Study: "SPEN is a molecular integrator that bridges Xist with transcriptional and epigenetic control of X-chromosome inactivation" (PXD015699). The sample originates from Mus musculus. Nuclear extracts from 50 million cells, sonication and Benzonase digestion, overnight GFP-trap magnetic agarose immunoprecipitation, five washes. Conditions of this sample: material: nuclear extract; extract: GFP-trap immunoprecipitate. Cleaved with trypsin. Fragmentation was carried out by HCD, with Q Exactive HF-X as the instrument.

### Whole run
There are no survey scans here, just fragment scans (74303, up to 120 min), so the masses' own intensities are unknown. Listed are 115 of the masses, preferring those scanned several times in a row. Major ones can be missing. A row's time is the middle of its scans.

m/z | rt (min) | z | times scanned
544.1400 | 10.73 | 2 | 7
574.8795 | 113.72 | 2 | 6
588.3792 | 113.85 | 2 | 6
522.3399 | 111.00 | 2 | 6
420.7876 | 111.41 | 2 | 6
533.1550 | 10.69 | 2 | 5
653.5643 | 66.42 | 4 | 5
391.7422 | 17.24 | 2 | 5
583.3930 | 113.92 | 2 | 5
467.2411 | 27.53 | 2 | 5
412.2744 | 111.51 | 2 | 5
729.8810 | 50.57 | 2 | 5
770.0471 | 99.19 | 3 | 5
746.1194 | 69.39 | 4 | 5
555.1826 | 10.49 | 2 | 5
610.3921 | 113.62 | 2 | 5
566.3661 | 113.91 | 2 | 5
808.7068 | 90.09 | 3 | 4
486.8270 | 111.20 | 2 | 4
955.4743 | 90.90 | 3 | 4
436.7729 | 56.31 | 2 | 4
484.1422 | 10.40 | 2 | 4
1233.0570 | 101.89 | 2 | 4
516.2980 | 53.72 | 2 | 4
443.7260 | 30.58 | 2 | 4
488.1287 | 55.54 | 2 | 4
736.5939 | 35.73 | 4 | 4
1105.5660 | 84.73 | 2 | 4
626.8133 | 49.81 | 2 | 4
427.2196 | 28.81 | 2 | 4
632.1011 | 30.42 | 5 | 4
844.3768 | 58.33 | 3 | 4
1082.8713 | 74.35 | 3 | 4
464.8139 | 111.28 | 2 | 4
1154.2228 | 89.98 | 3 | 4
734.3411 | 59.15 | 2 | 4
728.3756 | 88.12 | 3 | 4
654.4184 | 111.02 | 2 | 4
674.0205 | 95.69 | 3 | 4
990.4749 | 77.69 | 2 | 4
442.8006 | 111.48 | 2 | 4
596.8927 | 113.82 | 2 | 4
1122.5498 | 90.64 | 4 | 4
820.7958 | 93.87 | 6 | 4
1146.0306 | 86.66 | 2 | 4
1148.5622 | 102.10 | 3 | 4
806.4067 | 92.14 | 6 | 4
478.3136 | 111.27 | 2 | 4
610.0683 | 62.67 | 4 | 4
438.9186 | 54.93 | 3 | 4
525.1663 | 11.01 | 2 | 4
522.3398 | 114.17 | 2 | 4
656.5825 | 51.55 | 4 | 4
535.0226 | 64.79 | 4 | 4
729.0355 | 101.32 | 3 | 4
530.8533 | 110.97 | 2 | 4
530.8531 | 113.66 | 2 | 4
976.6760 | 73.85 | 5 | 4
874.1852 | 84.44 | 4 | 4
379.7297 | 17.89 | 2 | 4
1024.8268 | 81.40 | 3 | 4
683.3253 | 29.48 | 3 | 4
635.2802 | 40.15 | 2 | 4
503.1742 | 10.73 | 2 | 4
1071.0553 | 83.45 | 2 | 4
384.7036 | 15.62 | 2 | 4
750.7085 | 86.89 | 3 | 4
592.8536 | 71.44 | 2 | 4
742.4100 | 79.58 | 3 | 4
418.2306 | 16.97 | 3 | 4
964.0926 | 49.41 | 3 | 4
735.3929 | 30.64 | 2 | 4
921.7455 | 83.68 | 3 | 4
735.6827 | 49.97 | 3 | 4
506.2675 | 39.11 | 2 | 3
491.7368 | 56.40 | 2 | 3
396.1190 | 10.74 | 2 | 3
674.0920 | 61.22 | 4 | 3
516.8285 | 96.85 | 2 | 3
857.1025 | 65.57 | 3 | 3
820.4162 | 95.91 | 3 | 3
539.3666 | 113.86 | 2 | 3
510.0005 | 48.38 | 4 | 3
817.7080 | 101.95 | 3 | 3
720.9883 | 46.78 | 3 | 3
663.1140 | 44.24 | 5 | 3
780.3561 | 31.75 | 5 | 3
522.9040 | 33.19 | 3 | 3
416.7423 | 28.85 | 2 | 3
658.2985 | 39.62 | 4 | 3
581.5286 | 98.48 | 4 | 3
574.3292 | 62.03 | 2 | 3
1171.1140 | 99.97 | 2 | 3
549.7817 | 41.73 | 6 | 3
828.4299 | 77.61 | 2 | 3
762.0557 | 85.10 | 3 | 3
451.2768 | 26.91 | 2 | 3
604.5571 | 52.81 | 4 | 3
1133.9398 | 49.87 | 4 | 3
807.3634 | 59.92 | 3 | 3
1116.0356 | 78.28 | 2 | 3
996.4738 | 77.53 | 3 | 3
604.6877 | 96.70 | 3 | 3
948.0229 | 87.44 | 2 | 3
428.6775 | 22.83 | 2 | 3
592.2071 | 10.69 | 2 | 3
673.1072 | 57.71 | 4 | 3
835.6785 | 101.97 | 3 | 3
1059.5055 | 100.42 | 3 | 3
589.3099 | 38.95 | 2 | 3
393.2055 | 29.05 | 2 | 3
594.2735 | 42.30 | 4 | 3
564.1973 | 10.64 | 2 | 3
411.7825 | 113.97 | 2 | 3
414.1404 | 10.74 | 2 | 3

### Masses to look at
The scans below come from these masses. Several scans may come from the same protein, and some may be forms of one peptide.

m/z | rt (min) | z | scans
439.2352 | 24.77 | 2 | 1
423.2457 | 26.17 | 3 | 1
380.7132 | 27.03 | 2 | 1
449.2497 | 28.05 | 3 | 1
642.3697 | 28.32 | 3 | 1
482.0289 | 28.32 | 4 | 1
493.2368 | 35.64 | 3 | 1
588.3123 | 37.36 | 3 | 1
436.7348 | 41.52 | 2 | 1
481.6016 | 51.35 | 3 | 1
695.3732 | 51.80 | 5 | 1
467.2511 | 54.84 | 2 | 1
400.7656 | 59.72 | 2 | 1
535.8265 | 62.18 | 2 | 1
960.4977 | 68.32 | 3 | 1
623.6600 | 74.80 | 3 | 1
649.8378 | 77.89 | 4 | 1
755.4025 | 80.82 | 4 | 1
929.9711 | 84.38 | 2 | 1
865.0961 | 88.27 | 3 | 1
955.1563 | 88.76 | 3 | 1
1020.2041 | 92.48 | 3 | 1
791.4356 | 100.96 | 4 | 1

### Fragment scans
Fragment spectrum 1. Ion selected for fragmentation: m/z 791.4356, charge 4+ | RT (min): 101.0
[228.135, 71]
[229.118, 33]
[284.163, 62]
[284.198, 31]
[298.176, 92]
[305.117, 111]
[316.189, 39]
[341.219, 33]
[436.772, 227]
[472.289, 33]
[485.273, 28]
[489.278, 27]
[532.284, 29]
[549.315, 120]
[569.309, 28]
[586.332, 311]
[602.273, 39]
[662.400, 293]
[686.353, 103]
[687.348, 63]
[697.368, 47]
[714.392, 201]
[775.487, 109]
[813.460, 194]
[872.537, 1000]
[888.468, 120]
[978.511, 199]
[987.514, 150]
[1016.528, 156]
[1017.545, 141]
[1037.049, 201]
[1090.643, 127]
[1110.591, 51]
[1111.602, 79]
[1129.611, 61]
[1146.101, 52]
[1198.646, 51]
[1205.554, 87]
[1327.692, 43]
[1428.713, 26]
Interpretation: ISTLKDETGAIFIDRDPTVFAPILNFLR
Probability: 90%
Competing matches: none
What each peak is:
- 549.315: y4
- 662.400: y5
- 775.487: y6
- 872.537: y7
- 436.772: y7++
- 472.289: y8++
- 1090.643: y9
- 888.468: b8
- 1016.528: b10
- 1129.611: b11
- 987.514: b18++
- 1037.049: b19++
- 1110.591: b20++
- 1146.101: b21++
- 532.284: y4-NH3
- 284.163: b3-H2O
- 1111.602: b11-H2O
- 978.511: b18-H2O++
- 228.135: int. LN
- 229.118: int. ID
- 298.176: int. PTV
- 341.219: int. ILN

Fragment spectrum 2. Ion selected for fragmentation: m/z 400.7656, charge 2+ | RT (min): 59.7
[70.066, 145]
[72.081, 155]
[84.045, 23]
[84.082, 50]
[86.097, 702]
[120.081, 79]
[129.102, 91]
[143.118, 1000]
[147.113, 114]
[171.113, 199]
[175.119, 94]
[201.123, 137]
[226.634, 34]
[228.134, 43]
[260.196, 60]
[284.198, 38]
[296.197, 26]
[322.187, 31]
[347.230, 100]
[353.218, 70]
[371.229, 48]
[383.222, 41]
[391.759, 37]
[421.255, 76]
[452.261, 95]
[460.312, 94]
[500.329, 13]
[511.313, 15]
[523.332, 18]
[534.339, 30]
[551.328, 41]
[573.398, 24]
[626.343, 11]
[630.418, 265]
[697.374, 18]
Interpretation: GLGILSLK
Probability: 99%
Competing matches: none
What each peak is:
- 147.113: y1
- 260.196: y2
- 347.230: y3
- 460.312: y4
- 573.398: y5
- 630.418: y6
- 171.113: b2
- 228.134: b3
- 129.102: y1-H2O
- 143.118: a2
- 391.759: precursor-H2O++
- 201.123: int. LS
- 284.198: int. LGI
- 371.229: int. GILS
- 84.082: Imm-K-NH3
- 86.097: Imm-L/I

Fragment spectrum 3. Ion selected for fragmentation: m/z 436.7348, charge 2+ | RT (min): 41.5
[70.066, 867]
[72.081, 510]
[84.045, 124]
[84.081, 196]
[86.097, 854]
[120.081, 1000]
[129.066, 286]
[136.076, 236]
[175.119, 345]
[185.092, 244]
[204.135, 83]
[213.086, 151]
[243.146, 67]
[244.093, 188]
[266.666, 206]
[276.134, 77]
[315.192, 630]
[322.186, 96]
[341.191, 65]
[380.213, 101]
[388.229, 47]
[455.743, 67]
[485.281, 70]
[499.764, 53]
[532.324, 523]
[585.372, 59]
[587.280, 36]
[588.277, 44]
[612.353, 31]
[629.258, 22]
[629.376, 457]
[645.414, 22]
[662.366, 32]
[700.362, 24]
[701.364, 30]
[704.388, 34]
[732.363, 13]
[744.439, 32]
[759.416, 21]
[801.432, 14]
Interpretation: AGDPPLFR
Probability: 99%
Competing matches: none
What each peak is:
- 175.119: y1
- 322.186: y2
- 532.324: y4
- 266.666: y4++
- 629.376: y5
- 315.192: y5++
- 801.432: y7
- 129.066: b2
- 244.093: b3
- 612.353: y5-NH3
- 185.092: int. DP-CO
- 213.086: int. DP
- 70.066: Imm-P
- 86.097: Imm-L/I
- 120.081: Imm-F

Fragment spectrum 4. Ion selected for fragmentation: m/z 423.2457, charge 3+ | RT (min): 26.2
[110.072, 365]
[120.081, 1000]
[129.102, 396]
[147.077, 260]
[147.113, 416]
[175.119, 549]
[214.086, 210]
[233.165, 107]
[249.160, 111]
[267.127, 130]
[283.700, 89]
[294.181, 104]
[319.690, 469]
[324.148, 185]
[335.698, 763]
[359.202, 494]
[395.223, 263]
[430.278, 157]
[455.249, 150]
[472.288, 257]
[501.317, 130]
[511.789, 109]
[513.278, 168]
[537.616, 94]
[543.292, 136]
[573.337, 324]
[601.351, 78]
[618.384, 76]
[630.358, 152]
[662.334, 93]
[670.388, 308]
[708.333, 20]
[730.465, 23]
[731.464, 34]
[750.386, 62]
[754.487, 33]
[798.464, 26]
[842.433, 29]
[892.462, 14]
Interpretation: LRRPDEAALAR
Probability: 99%
Competing matches: none
What each peak is:
- 175.119: y1
- 430.278: y4
- 501.317: y5
- 630.358: y6
- 842.433: y8
- 319.690: b5++
- 455.249: b8++
- 511.789: b9++
- 750.386: b6-NH3
- 892.462: b8-NH3

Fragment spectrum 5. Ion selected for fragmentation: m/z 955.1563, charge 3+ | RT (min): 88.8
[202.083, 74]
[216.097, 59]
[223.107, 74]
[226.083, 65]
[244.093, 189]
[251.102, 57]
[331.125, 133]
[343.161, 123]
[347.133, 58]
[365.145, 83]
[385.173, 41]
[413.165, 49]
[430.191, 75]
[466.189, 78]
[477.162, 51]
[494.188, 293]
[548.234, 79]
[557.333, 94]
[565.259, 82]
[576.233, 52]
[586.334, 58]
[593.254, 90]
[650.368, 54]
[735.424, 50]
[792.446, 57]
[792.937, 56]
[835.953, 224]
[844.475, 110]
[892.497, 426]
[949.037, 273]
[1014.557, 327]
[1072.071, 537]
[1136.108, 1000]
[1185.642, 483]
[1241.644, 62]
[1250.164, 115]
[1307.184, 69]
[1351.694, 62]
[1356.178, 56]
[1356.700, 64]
Interpretation: YSNEVQDMILSNAVADRIPIAMSGIR
Probability: 99%
Competing matches: none
What each peak is:
- 844.475: y8
- 557.333: y10++
- 650.368: y12++
- 735.424: y14++
- 792.446: y15++
- 835.953: y16++
- 892.497: y17++
- 949.037: y18++
- 1014.557: y19++
- 1072.071: y20++
- 1136.108: y21++
- 1185.642: y22++
- 1250.164: y23++
- 1307.184: y24++
- 251.102: b2
- 365.145: b3
- 494.188: b4
- 593.254: b5
- 1241.644: y23-NH3++
- 347.133: b3-H2O
- 477.162: b4-NH3
- 576.233: b5-NH3
- 223.107: a2
- 565.259: a5
- 202.083: int. SN
- 216.097: int. NE-CO
- 226.083: int. NE-H2O
- 244.093: int. NE
- 331.125: int. SNE
- 343.161: int. NEV
- 430.191: int. SNEV

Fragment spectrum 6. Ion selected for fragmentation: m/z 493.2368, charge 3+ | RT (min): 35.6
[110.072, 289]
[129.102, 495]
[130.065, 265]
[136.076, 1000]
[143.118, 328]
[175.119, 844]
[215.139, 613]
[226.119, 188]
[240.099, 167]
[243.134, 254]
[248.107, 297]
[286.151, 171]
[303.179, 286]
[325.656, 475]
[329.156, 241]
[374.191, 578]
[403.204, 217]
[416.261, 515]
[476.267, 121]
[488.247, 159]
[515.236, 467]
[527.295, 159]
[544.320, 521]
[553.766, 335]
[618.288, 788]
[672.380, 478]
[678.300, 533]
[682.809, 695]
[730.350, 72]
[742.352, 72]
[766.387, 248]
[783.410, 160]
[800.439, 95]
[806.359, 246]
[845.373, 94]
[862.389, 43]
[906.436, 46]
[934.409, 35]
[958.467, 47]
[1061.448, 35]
Interpretation: IEEMLDSAERER
Probability: 99%
Competing matches: none
What each peak is:
- 175.119: y1
- 374.191: y6++
- 488.247: y8++
- 553.766: y9++
- 618.288: y10++
- 682.809: y11++
- 243.134: b2
- 286.151: y2-H2O
- 730.350: y6-NH3
- 845.373: y7-NH3
- 958.467: y8-NH3
- 215.139: a2

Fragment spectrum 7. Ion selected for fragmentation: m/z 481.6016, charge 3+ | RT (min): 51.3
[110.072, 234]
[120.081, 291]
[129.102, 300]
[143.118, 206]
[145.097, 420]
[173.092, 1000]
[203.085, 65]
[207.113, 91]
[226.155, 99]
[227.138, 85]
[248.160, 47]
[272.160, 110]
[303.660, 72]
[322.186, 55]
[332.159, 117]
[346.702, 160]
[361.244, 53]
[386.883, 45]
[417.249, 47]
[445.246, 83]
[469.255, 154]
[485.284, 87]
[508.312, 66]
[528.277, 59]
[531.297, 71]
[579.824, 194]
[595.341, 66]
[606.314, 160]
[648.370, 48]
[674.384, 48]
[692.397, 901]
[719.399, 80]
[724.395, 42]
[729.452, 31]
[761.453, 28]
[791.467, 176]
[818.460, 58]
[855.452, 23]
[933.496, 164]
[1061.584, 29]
Interpretation: VANPKDVIHFFR
Probability: 99%
Competing matches: none
What each peak is:
- 322.186: y2
- 469.255: y3
- 606.314: y4
- 303.660: y4++
- 719.399: y5
- 818.460: y6
- 933.496: y7
- 1061.584: y8
- 531.297: y8++
- 579.824: y9++
- 386.883: y9+++
- 724.395: b7
- 143.118: a2
- 110.072: Imm-H
- 120.081: Imm-F
Probable co-eluting peptide: TAVPSFLTK (2+), giving b2 173.092, y2 248.160, b3 272.160, y3 361.244, y4 508.312, y5 595.341, y6 692.397, y7 791.467

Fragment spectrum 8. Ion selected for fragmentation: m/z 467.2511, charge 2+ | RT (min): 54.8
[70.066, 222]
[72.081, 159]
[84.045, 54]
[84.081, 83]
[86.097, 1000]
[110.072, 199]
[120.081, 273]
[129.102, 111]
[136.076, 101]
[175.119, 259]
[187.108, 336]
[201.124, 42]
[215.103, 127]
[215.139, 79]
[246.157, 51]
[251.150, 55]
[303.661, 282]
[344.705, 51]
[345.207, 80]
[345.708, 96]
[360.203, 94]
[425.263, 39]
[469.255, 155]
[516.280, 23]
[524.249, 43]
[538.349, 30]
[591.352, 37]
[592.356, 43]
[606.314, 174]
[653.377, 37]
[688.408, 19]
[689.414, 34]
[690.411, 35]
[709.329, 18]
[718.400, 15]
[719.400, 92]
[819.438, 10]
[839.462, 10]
Relative to scan 7, this peptide measures about 509.30 Da lighter. Recurring here: that scan's y3, y4, y4++ and y5. Shifted by that mass: that scan's b7 to 215.103 (b2 here).
Interpretation: DVIHFFR
Probability: 85%
Competing matches: none
What each peak is:
- 175.119: y1
- 469.255: y3
- 606.314: y4
- 303.661: y4++
- 719.400: y5
- 360.203: y5++
- 215.103: b2
- 187.108: a2
- 251.150: int. IH
- 72.081: Imm-V
- 86.097: Imm-L/I
- 110.072: Imm-H
- 120.081: Imm-F

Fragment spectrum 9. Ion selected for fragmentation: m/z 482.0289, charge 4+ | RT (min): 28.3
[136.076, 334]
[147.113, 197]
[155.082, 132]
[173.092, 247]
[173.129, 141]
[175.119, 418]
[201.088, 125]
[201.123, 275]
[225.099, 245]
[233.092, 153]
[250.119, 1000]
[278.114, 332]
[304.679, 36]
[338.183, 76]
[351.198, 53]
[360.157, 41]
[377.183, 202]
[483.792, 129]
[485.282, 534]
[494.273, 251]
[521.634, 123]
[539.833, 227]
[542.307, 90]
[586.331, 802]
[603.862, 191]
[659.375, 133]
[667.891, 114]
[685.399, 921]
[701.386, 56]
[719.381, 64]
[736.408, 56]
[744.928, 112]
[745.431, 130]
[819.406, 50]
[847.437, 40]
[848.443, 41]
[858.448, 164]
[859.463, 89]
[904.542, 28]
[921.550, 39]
Interpretation: HSLVGPQQIGGRPAPVRR
Probability: 90%
Competing matches: none
What each peak is:
- 175.119: y1
- 539.833: y10++
- 603.862: y11++
- 667.891: y12++
- 744.928: y14++
- 225.099: b2
- 338.183: b3
- 494.273: b5
- 719.381: b7
- 847.437: b8
- 659.375: y12-NH3++
- 736.408: y14-NH3++
- 745.431: y14++ 13C
- 848.443: b8 13C

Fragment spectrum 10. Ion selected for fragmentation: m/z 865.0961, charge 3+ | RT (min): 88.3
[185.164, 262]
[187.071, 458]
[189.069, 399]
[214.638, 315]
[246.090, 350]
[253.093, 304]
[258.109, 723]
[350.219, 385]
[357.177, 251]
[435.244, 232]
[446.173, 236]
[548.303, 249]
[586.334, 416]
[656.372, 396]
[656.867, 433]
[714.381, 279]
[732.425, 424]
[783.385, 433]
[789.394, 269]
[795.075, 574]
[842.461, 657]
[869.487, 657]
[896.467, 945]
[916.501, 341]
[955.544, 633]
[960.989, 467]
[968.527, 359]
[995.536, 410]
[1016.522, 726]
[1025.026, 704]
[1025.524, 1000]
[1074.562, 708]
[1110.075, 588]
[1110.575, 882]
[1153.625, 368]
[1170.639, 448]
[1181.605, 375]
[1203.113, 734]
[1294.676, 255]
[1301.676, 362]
Interpretation: GMGEAVQEFVDKEEKDAIEELVK
Probability: 90%
Competing matches: none
What each peak is:
- 916.501: y8
- 896.467: y15++
- 960.989: y16++
- 1025.026: y17++
- 1074.562: y18++
- 1110.075: y19++
- 1203.113: y21++
- 189.069: b2
- 246.090: b3
- 446.173: b5
- 1016.522: y17-NH3++
- 258.109: int. GEA
- 357.177: int. VQE
- 1025.524: y17++ 13C
- 1110.575: y19++ 13C
Probable co-eluting peptide: VIHDNFGIVEGLMTTVHAITATQK (3+), giving b3 350.219, y5 548.303, y7 732.425, b7 783.385, y8 869.487, b9 995.536, b12 1294.676

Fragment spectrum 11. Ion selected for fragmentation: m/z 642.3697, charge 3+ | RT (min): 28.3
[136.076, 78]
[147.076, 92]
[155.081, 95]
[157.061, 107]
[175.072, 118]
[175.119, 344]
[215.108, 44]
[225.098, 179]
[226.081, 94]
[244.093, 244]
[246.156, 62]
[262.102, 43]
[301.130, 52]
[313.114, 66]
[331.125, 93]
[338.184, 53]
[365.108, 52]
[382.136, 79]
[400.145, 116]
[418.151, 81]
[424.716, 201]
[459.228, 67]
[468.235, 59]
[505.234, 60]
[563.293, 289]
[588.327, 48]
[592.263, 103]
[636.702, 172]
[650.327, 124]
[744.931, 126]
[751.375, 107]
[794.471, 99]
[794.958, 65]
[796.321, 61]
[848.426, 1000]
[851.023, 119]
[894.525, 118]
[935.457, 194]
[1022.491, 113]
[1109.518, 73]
The same neutral mass as scan 9, in a different charge state and at about the same time. The peaks in common include scan 9's b2, b3, y1 and y14++.
Interpretation: HSLVGPQQIGGRPAPVRR
Probability: 90%
Competing matches: none
What each peak is:
- 175.119: y1
- 744.931: y14++
- 794.471: y15++
- 894.525: y17++
- 225.098: b2
- 338.184: b3
- 636.702: precursor-NH3+++

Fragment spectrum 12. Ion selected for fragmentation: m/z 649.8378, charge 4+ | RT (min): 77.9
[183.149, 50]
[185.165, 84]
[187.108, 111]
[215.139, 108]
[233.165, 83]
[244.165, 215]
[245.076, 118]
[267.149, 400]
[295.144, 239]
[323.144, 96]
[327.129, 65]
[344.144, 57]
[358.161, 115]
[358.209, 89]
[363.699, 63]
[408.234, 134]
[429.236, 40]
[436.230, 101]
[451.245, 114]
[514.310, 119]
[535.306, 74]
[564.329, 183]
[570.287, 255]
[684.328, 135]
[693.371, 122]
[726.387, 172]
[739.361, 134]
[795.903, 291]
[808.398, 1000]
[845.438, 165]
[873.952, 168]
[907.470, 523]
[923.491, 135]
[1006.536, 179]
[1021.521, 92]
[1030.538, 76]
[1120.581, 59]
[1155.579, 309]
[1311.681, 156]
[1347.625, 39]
Interpretation: RFFIEDVVLANHPNLFNPDNPK
Probability: 99%
Competing matches: none
What each peak is:
- 244.165: y2
- 358.209: y3
- 570.287: y5
- 684.328: y6
- 1155.579: y10
- 739.361: y13++
- 795.903: y14++
- 845.438: y15++
- 451.245: b3
- 564.329: b4
- 693.371: b5
- 808.398: b6
- 907.470: b7
- 1006.536: b8
- 245.076: int. ED
- 267.149: int. FF-CO
- 295.144: int. FF
- 323.144: int. ANH
- 327.129: int. NPD
- 344.144: int. EDV
- 358.161: int. IED
- 436.230: int. LANH

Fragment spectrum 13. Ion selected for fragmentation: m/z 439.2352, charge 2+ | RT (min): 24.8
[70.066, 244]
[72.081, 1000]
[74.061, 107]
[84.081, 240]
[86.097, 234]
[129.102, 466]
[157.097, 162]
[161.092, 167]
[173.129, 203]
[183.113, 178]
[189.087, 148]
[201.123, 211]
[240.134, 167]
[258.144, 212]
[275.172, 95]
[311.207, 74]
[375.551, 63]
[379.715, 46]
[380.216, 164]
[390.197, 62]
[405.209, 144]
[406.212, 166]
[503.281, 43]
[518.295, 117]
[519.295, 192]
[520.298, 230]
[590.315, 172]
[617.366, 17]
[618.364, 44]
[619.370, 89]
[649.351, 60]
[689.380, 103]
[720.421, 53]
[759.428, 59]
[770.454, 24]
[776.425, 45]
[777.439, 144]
Interpretation: STVSLDQK
Probability: 99%
Competing matches: none
What each peak is:
- 275.172: y2
- 390.197: y3
- 503.281: y4
- 590.315: y5
- 689.380: y6
- 189.087: b2
- 129.102: y1-H2O
- 258.144: y2-NH3
- 161.092: a2
- 72.081: Imm-V
- 74.061: Imm-T
- 84.081: Imm-K-NH3
- 86.097: Imm-L/I

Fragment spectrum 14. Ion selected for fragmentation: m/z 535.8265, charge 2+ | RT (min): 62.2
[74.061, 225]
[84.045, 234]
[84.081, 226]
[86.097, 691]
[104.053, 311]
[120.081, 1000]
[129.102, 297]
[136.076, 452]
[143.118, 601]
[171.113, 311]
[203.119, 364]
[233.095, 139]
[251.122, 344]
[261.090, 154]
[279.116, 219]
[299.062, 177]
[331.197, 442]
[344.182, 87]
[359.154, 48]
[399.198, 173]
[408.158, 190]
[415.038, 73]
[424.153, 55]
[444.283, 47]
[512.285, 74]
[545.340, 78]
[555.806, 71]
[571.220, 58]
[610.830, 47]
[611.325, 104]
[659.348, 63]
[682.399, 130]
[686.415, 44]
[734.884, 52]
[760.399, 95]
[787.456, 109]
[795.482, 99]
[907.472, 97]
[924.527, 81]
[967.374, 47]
Interpretation: GIITEIIPSK
Probability: 99%
Competing matches: none
What each peak is:
- 331.197: y3
- 444.283: y4
- 686.415: y6
- 787.456: y7
- 171.113: b2
- 129.102: y1-H2O
- 143.118: a2
- 344.182: int. ITE
- 74.061: Imm-T
- 84.045: Imm-E-H2O
- 84.081: Imm-K-NH3
- 86.097: Imm-L/I
Probable co-eluting peptide: FMEYVTEQWELHRLEK (4+), giving b2 279.116, b3 408.158, y4 545.340, b4 571.220, y5 682.399, y6 795.482, y7 924.527

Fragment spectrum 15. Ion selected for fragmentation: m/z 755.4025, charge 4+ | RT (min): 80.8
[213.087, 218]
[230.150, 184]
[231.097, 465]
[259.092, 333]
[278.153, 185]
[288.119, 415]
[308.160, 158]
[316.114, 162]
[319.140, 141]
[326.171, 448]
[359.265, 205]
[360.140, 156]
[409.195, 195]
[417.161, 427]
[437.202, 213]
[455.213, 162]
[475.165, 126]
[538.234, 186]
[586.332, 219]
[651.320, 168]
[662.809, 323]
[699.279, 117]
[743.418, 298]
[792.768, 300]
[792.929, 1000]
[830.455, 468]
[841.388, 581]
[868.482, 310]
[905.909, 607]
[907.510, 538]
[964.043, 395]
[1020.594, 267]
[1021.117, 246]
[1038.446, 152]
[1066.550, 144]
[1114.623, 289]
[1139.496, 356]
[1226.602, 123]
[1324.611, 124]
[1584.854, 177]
Interpretation: TGEEINFGMLITKPASEGATLRVEDLVK
Probability: 90%
Competing matches: none
What each peak is:
- 359.265: y3
- 1584.854: y15
- 792.929: y15++
- 907.510: y17++
- 964.043: y18++
- 1020.594: y19++
- 1114.623: y21++
- 743.418: y21+++
- 830.455: y23+++
- 288.119: b3
- 417.161: b4
- 316.114: int. GEE
- 319.140: int. NFG

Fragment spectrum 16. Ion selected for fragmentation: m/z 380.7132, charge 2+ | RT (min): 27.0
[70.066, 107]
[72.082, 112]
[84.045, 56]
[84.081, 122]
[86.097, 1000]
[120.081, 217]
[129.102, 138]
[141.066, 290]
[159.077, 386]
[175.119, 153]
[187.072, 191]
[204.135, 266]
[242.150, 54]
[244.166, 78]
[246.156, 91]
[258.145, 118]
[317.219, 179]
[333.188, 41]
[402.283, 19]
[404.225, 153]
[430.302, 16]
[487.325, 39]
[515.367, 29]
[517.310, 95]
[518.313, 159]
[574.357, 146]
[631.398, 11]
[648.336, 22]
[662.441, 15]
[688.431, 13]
Interpretation: GESGILGK
Probability: 99%
Competing matches: none
What each peak is:
- 204.135: y2
- 317.219: y3
- 430.302: y4
- 487.325: y5
- 244.166: y5++
- 574.357: y6
- 187.072: b2
- 129.102: y1-H2O
- 159.077: a2
- 258.145: int. SGI
- 84.045: Imm-E-H2O
- 84.081: Imm-K-NH3
- 86.097: Imm-L/I

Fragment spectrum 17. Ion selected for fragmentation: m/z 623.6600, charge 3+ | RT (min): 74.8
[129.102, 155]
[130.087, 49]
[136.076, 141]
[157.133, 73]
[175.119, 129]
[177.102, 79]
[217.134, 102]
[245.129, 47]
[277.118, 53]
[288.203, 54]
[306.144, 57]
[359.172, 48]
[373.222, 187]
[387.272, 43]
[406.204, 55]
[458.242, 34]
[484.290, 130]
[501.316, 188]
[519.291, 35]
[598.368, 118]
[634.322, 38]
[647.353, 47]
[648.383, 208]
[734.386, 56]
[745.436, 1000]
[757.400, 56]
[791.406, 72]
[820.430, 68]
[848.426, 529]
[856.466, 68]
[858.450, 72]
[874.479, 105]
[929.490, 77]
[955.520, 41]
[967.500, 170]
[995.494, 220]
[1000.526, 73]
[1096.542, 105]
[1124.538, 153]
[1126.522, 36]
Interpretation: LRVDYSGGFEPFNVLR
Probability: 99%
Competing matches: none
What each peak is:
- 175.119: y1
- 288.203: y2
- 387.272: y3
- 501.316: y4
- 648.383: y5
- 745.436: y6
- 373.222: y6++
- 874.479: y7
- 484.290: b4
- 647.353: b5
- 734.386: b6
- 791.406: b7
- 848.426: b8
- 995.494: b9
- 1124.538: b10
- 856.466: y7-H2O
- 820.430: a8
- 967.500: a9
- 1096.542: a10
- 217.134: int. PF-CO
- 245.129: int. PF
- 277.118: int. FE
- 359.172: int. PFN
- 458.242: int. PFNV
- 136.076: Imm-Y

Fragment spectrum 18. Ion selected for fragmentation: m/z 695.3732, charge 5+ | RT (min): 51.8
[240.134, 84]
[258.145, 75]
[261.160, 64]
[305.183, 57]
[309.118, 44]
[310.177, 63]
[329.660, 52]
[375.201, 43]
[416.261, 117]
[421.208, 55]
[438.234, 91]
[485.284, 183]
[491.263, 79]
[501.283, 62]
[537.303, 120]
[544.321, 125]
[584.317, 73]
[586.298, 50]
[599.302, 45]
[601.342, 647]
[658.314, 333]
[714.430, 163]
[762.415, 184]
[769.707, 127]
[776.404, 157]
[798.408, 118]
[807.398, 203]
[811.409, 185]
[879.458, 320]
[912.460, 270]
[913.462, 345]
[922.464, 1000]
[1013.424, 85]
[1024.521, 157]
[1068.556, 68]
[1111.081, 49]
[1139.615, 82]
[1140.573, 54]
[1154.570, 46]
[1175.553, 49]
Interpretation: GKPVVEGSLEKKPPFEKPSIEQGVNNFVQYK
Probability: 90%
Competing matches: none
What each peak is:
- 310.177: y2
- 438.234: y3
- 537.303: y4
- 798.408: y6
- 912.460: y7
- 1068.556: y9
- 584.317: y15+++
- 1111.081: y19++
- 421.208: y3-NH3
Probable co-eluting peptide: LFTAHNNM(+15.99)TNYATVWASK (3+), giving b2 261.160, y3 305.183, y4 491.263, y7 762.415, y10 1140.573

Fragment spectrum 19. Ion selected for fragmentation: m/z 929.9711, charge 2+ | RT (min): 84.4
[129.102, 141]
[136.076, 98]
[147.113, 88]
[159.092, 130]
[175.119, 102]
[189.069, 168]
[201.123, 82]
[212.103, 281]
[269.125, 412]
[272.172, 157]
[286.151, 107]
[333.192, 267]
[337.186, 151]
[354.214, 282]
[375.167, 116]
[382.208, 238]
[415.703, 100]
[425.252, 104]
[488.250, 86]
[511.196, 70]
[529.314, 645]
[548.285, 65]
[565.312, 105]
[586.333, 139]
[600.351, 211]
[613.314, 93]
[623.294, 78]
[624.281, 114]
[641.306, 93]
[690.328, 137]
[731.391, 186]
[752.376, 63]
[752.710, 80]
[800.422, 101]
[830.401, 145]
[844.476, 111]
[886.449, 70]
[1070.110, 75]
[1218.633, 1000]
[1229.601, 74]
Interpretation: GMAPNGLPNYIMAPVWK
Probability: 99%
Competing matches: none
What each peak is:
- 147.113: y1
- 333.192: y2
- 529.314: y4
- 600.351: y5
- 731.391: y6
- 844.476: y7
- 1218.633: y10
- 800.422: y14++
- 189.069: b2
- 641.306: b7
- 129.102: y1-H2O
- 511.196: b6-NH3
- 623.294: b7-H2O
- 624.281: b7-NH3
- 613.314: a7
- 212.103: int. PN
- 269.125: int. PNG
- 375.167: int. PNY
- 382.208: int. PNGL
- 488.250: int. LPNY
- 690.328: int. PNYIMA
- 136.076: Imm-Y
- 159.092: Imm-W

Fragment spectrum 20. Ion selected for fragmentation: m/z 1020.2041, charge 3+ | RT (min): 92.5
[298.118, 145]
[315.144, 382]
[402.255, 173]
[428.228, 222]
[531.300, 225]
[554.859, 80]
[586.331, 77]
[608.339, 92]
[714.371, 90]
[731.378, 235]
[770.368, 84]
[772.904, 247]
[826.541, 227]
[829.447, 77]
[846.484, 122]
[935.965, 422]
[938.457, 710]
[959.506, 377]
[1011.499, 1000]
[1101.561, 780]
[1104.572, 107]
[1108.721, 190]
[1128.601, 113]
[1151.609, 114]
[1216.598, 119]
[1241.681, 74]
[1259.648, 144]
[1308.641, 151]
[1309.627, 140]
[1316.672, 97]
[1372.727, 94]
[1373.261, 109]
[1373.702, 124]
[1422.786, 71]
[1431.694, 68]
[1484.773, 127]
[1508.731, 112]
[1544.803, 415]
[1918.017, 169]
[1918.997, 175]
Interpretation: WQLLSELEAAPYLPQEEKSPLFSVQR
Probability: 90%
Competing matches: none
What each peak is:
- 846.484: y7
- 531.300: y9++
- 1544.803: y13
- 772.904: y13++
- 829.447: y14++
- 1918.017: y16
- 959.506: y16++
- 1151.609: y20++
- 1259.648: y22++
- 1372.727: y24++
- 315.144: b2
- 428.228: b3
- 298.118: b2-NH3

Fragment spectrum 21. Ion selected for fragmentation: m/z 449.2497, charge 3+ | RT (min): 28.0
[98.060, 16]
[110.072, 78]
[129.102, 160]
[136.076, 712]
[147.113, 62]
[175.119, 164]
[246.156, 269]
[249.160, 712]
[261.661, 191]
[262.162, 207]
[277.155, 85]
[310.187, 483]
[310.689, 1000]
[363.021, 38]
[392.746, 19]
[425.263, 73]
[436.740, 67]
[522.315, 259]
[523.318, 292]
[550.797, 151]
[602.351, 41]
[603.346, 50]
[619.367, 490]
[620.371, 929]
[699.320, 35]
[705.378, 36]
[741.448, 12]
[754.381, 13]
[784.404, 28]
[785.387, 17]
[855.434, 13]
Interpretation: unknown

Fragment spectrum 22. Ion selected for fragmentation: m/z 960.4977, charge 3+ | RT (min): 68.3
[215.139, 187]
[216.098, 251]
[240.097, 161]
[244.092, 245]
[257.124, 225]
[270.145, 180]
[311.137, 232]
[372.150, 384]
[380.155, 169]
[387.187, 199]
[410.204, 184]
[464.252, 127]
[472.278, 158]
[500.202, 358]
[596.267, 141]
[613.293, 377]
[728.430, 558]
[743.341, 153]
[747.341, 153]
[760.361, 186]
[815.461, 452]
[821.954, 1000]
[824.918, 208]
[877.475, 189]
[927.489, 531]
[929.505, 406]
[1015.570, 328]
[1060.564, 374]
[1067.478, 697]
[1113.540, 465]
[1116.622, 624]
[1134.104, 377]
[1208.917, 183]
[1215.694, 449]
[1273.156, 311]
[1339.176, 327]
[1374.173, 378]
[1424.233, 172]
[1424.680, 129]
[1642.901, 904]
Interpretation: NEQQLFYVSQPGSSVVTSLSPGEAVKK
Probability: 90%
Competing matches: none
What each peak is:
- 728.430: y7
- 815.461: y8
- 1015.570: y10
- 1116.622: y11
- 1215.694: y12
- 1642.901: y17
- 821.954: y17++
- 929.505: y19++
- 1060.564: y21++
- 1134.104: y22++
- 244.092: b2
- 372.150: b3
- 613.293: b5
- 760.361: b6
- 877.475: y18-NH3++
- 596.267: b5-NH3
- 743.341: b6-NH3
- 216.098: a2
- 257.124: int. QQ
- 311.137: int. FY
- 410.204: int. FYV

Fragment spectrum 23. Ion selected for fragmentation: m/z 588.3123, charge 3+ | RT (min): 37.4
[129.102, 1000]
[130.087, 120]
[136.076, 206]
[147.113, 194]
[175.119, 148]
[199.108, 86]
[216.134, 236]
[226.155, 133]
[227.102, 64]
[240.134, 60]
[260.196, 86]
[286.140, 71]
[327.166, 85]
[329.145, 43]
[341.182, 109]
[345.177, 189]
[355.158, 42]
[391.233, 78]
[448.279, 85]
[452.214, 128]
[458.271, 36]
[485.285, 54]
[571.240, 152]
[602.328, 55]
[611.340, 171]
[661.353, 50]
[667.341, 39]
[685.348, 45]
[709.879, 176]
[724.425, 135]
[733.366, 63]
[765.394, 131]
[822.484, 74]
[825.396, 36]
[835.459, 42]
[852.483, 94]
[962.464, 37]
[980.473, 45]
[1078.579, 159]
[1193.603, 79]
Interpretation: SKEPKDPEQLYSTLK
Probability: 99%
Competing matches: none
What each peak is:
- 147.113: y1
- 260.196: y2
- 448.279: y4
- 611.340: y5
- 724.425: y6
- 852.483: y7
- 1078.579: y9
- 1193.603: y10
- 661.353: y11++
- 709.879: y12++
- 216.134: b2
- 345.177: b3
- 685.348: b6
- 129.102: y1-H2O
- 130.087: y1-NH3
- 835.459: y7-NH3
- 765.394: y13-H2O++
- 199.108: b2-NH3
- 327.166: b3-H2O
- 667.341: b6-H2O
- 226.155: int. PK
- 227.102: int. EP
- 341.182: int. PKD
- 136.076: Imm-Y

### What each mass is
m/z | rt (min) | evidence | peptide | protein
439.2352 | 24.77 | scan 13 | STVSLDQK | Prpf4
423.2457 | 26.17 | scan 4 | LRRPDEAALAR | Nhsl1
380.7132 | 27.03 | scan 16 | GESGILGK | Prpf4
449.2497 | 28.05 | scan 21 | unknown | -
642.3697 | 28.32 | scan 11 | HSLVGPQQIGGRPAPVRR | Shkbp1
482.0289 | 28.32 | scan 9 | HSLVGPQQIGGRPAPVRR | Shkbp1
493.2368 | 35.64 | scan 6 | IEEMLDSAERER | Mre11
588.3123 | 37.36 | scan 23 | SKEPKDPEQLYSTLK | Kat2b
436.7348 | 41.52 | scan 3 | AGDPPLFR | Nhsl1
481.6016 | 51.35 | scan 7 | VANPKDVIHFFR | Mre11
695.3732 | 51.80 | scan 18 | GKPVVEGSLEKKPPFEKPSIEQGVNNFVQYK | Kat2b
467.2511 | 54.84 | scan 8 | DVIHFFR | Mre11
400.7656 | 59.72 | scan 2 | GLGILSLK | Gcn1
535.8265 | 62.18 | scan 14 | GIITEIIPSK | Rnf17
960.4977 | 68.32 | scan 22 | NEQQLFYVSQPGSSVVTSLSPGEAVKK | Mre11
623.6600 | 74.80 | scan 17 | LRVDYSGGFEPFNVLR | Mre11
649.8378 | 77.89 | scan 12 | RFFIEDVVLANHPNLFNPDNPK | Mre11
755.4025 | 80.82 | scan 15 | TGEEINFGMLITKPASEGATLRVEDLVK | Mre11
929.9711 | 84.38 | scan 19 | GMAPNGLPNYIMAPVWK | Gtf3c2
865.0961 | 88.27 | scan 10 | GMGEAVQEFVDKEEKDAIEELVK | Mre11
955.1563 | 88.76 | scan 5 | YSNEVQDMILSNAVADRIPIAMSGIR | Gcn1
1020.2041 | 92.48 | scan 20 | WQLLSELEAAPYLPQEEKSPLFSVQR | Gtf3c2
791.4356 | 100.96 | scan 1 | ISTLKDETGAIFIDRDPTVFAPILNFLR | Shkbp1

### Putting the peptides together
- Scans 1, 9 and 11: 2 peptides of SH3KBP1-binding protein 1 (Shkbp1, Q6P7W2). These scans cover residues 53-80 and 143-160 of its 704 residues.
- Scans 2 and 5: 2 peptides of Stalled ribosome sensor GCN1 (Gcn1, E9PVA8). These scans cover residues 1407-1414 and 2505-2530 of its 2671 residues.
- Scans 3 and 4: 2 peptides of NHS like 1 (Nhsl1, A0A140LIZ7). These scans cover residues 13-31 of its 1617 residues.
- Scans 6, 7, 8, 10, 12, 15, 17 and 22: 8 peptides of Double-strand break repair protein MRE11 (Mre11, Q61216). These scans cover residues 256-282, 306-327, 340-351, 365-380, 389-400, 408-435 and 454-476 of its 706 residues.
- Scans 13 and 16: 2 peptides of U4/U6 small nuclear ribonucleoprotein Prp4 (Prpf4, Q9DAW6). These scans cover residues 45-52 and 284-291 of its 521 residues.
- Scans 18 and 23: 2 peptides of Histone acetyltransferase KAT2B (Kat2b, Q9JHD1). These scans cover residues 184-214 and 700-714 of its 813 residues.
- Scans 19 and 20: 2 peptides of General transcription factor 3C polypeptide 2 (Gtf3c2, Q8BL74). These scans cover residues 289-305 and 333-358 of its 907 residues.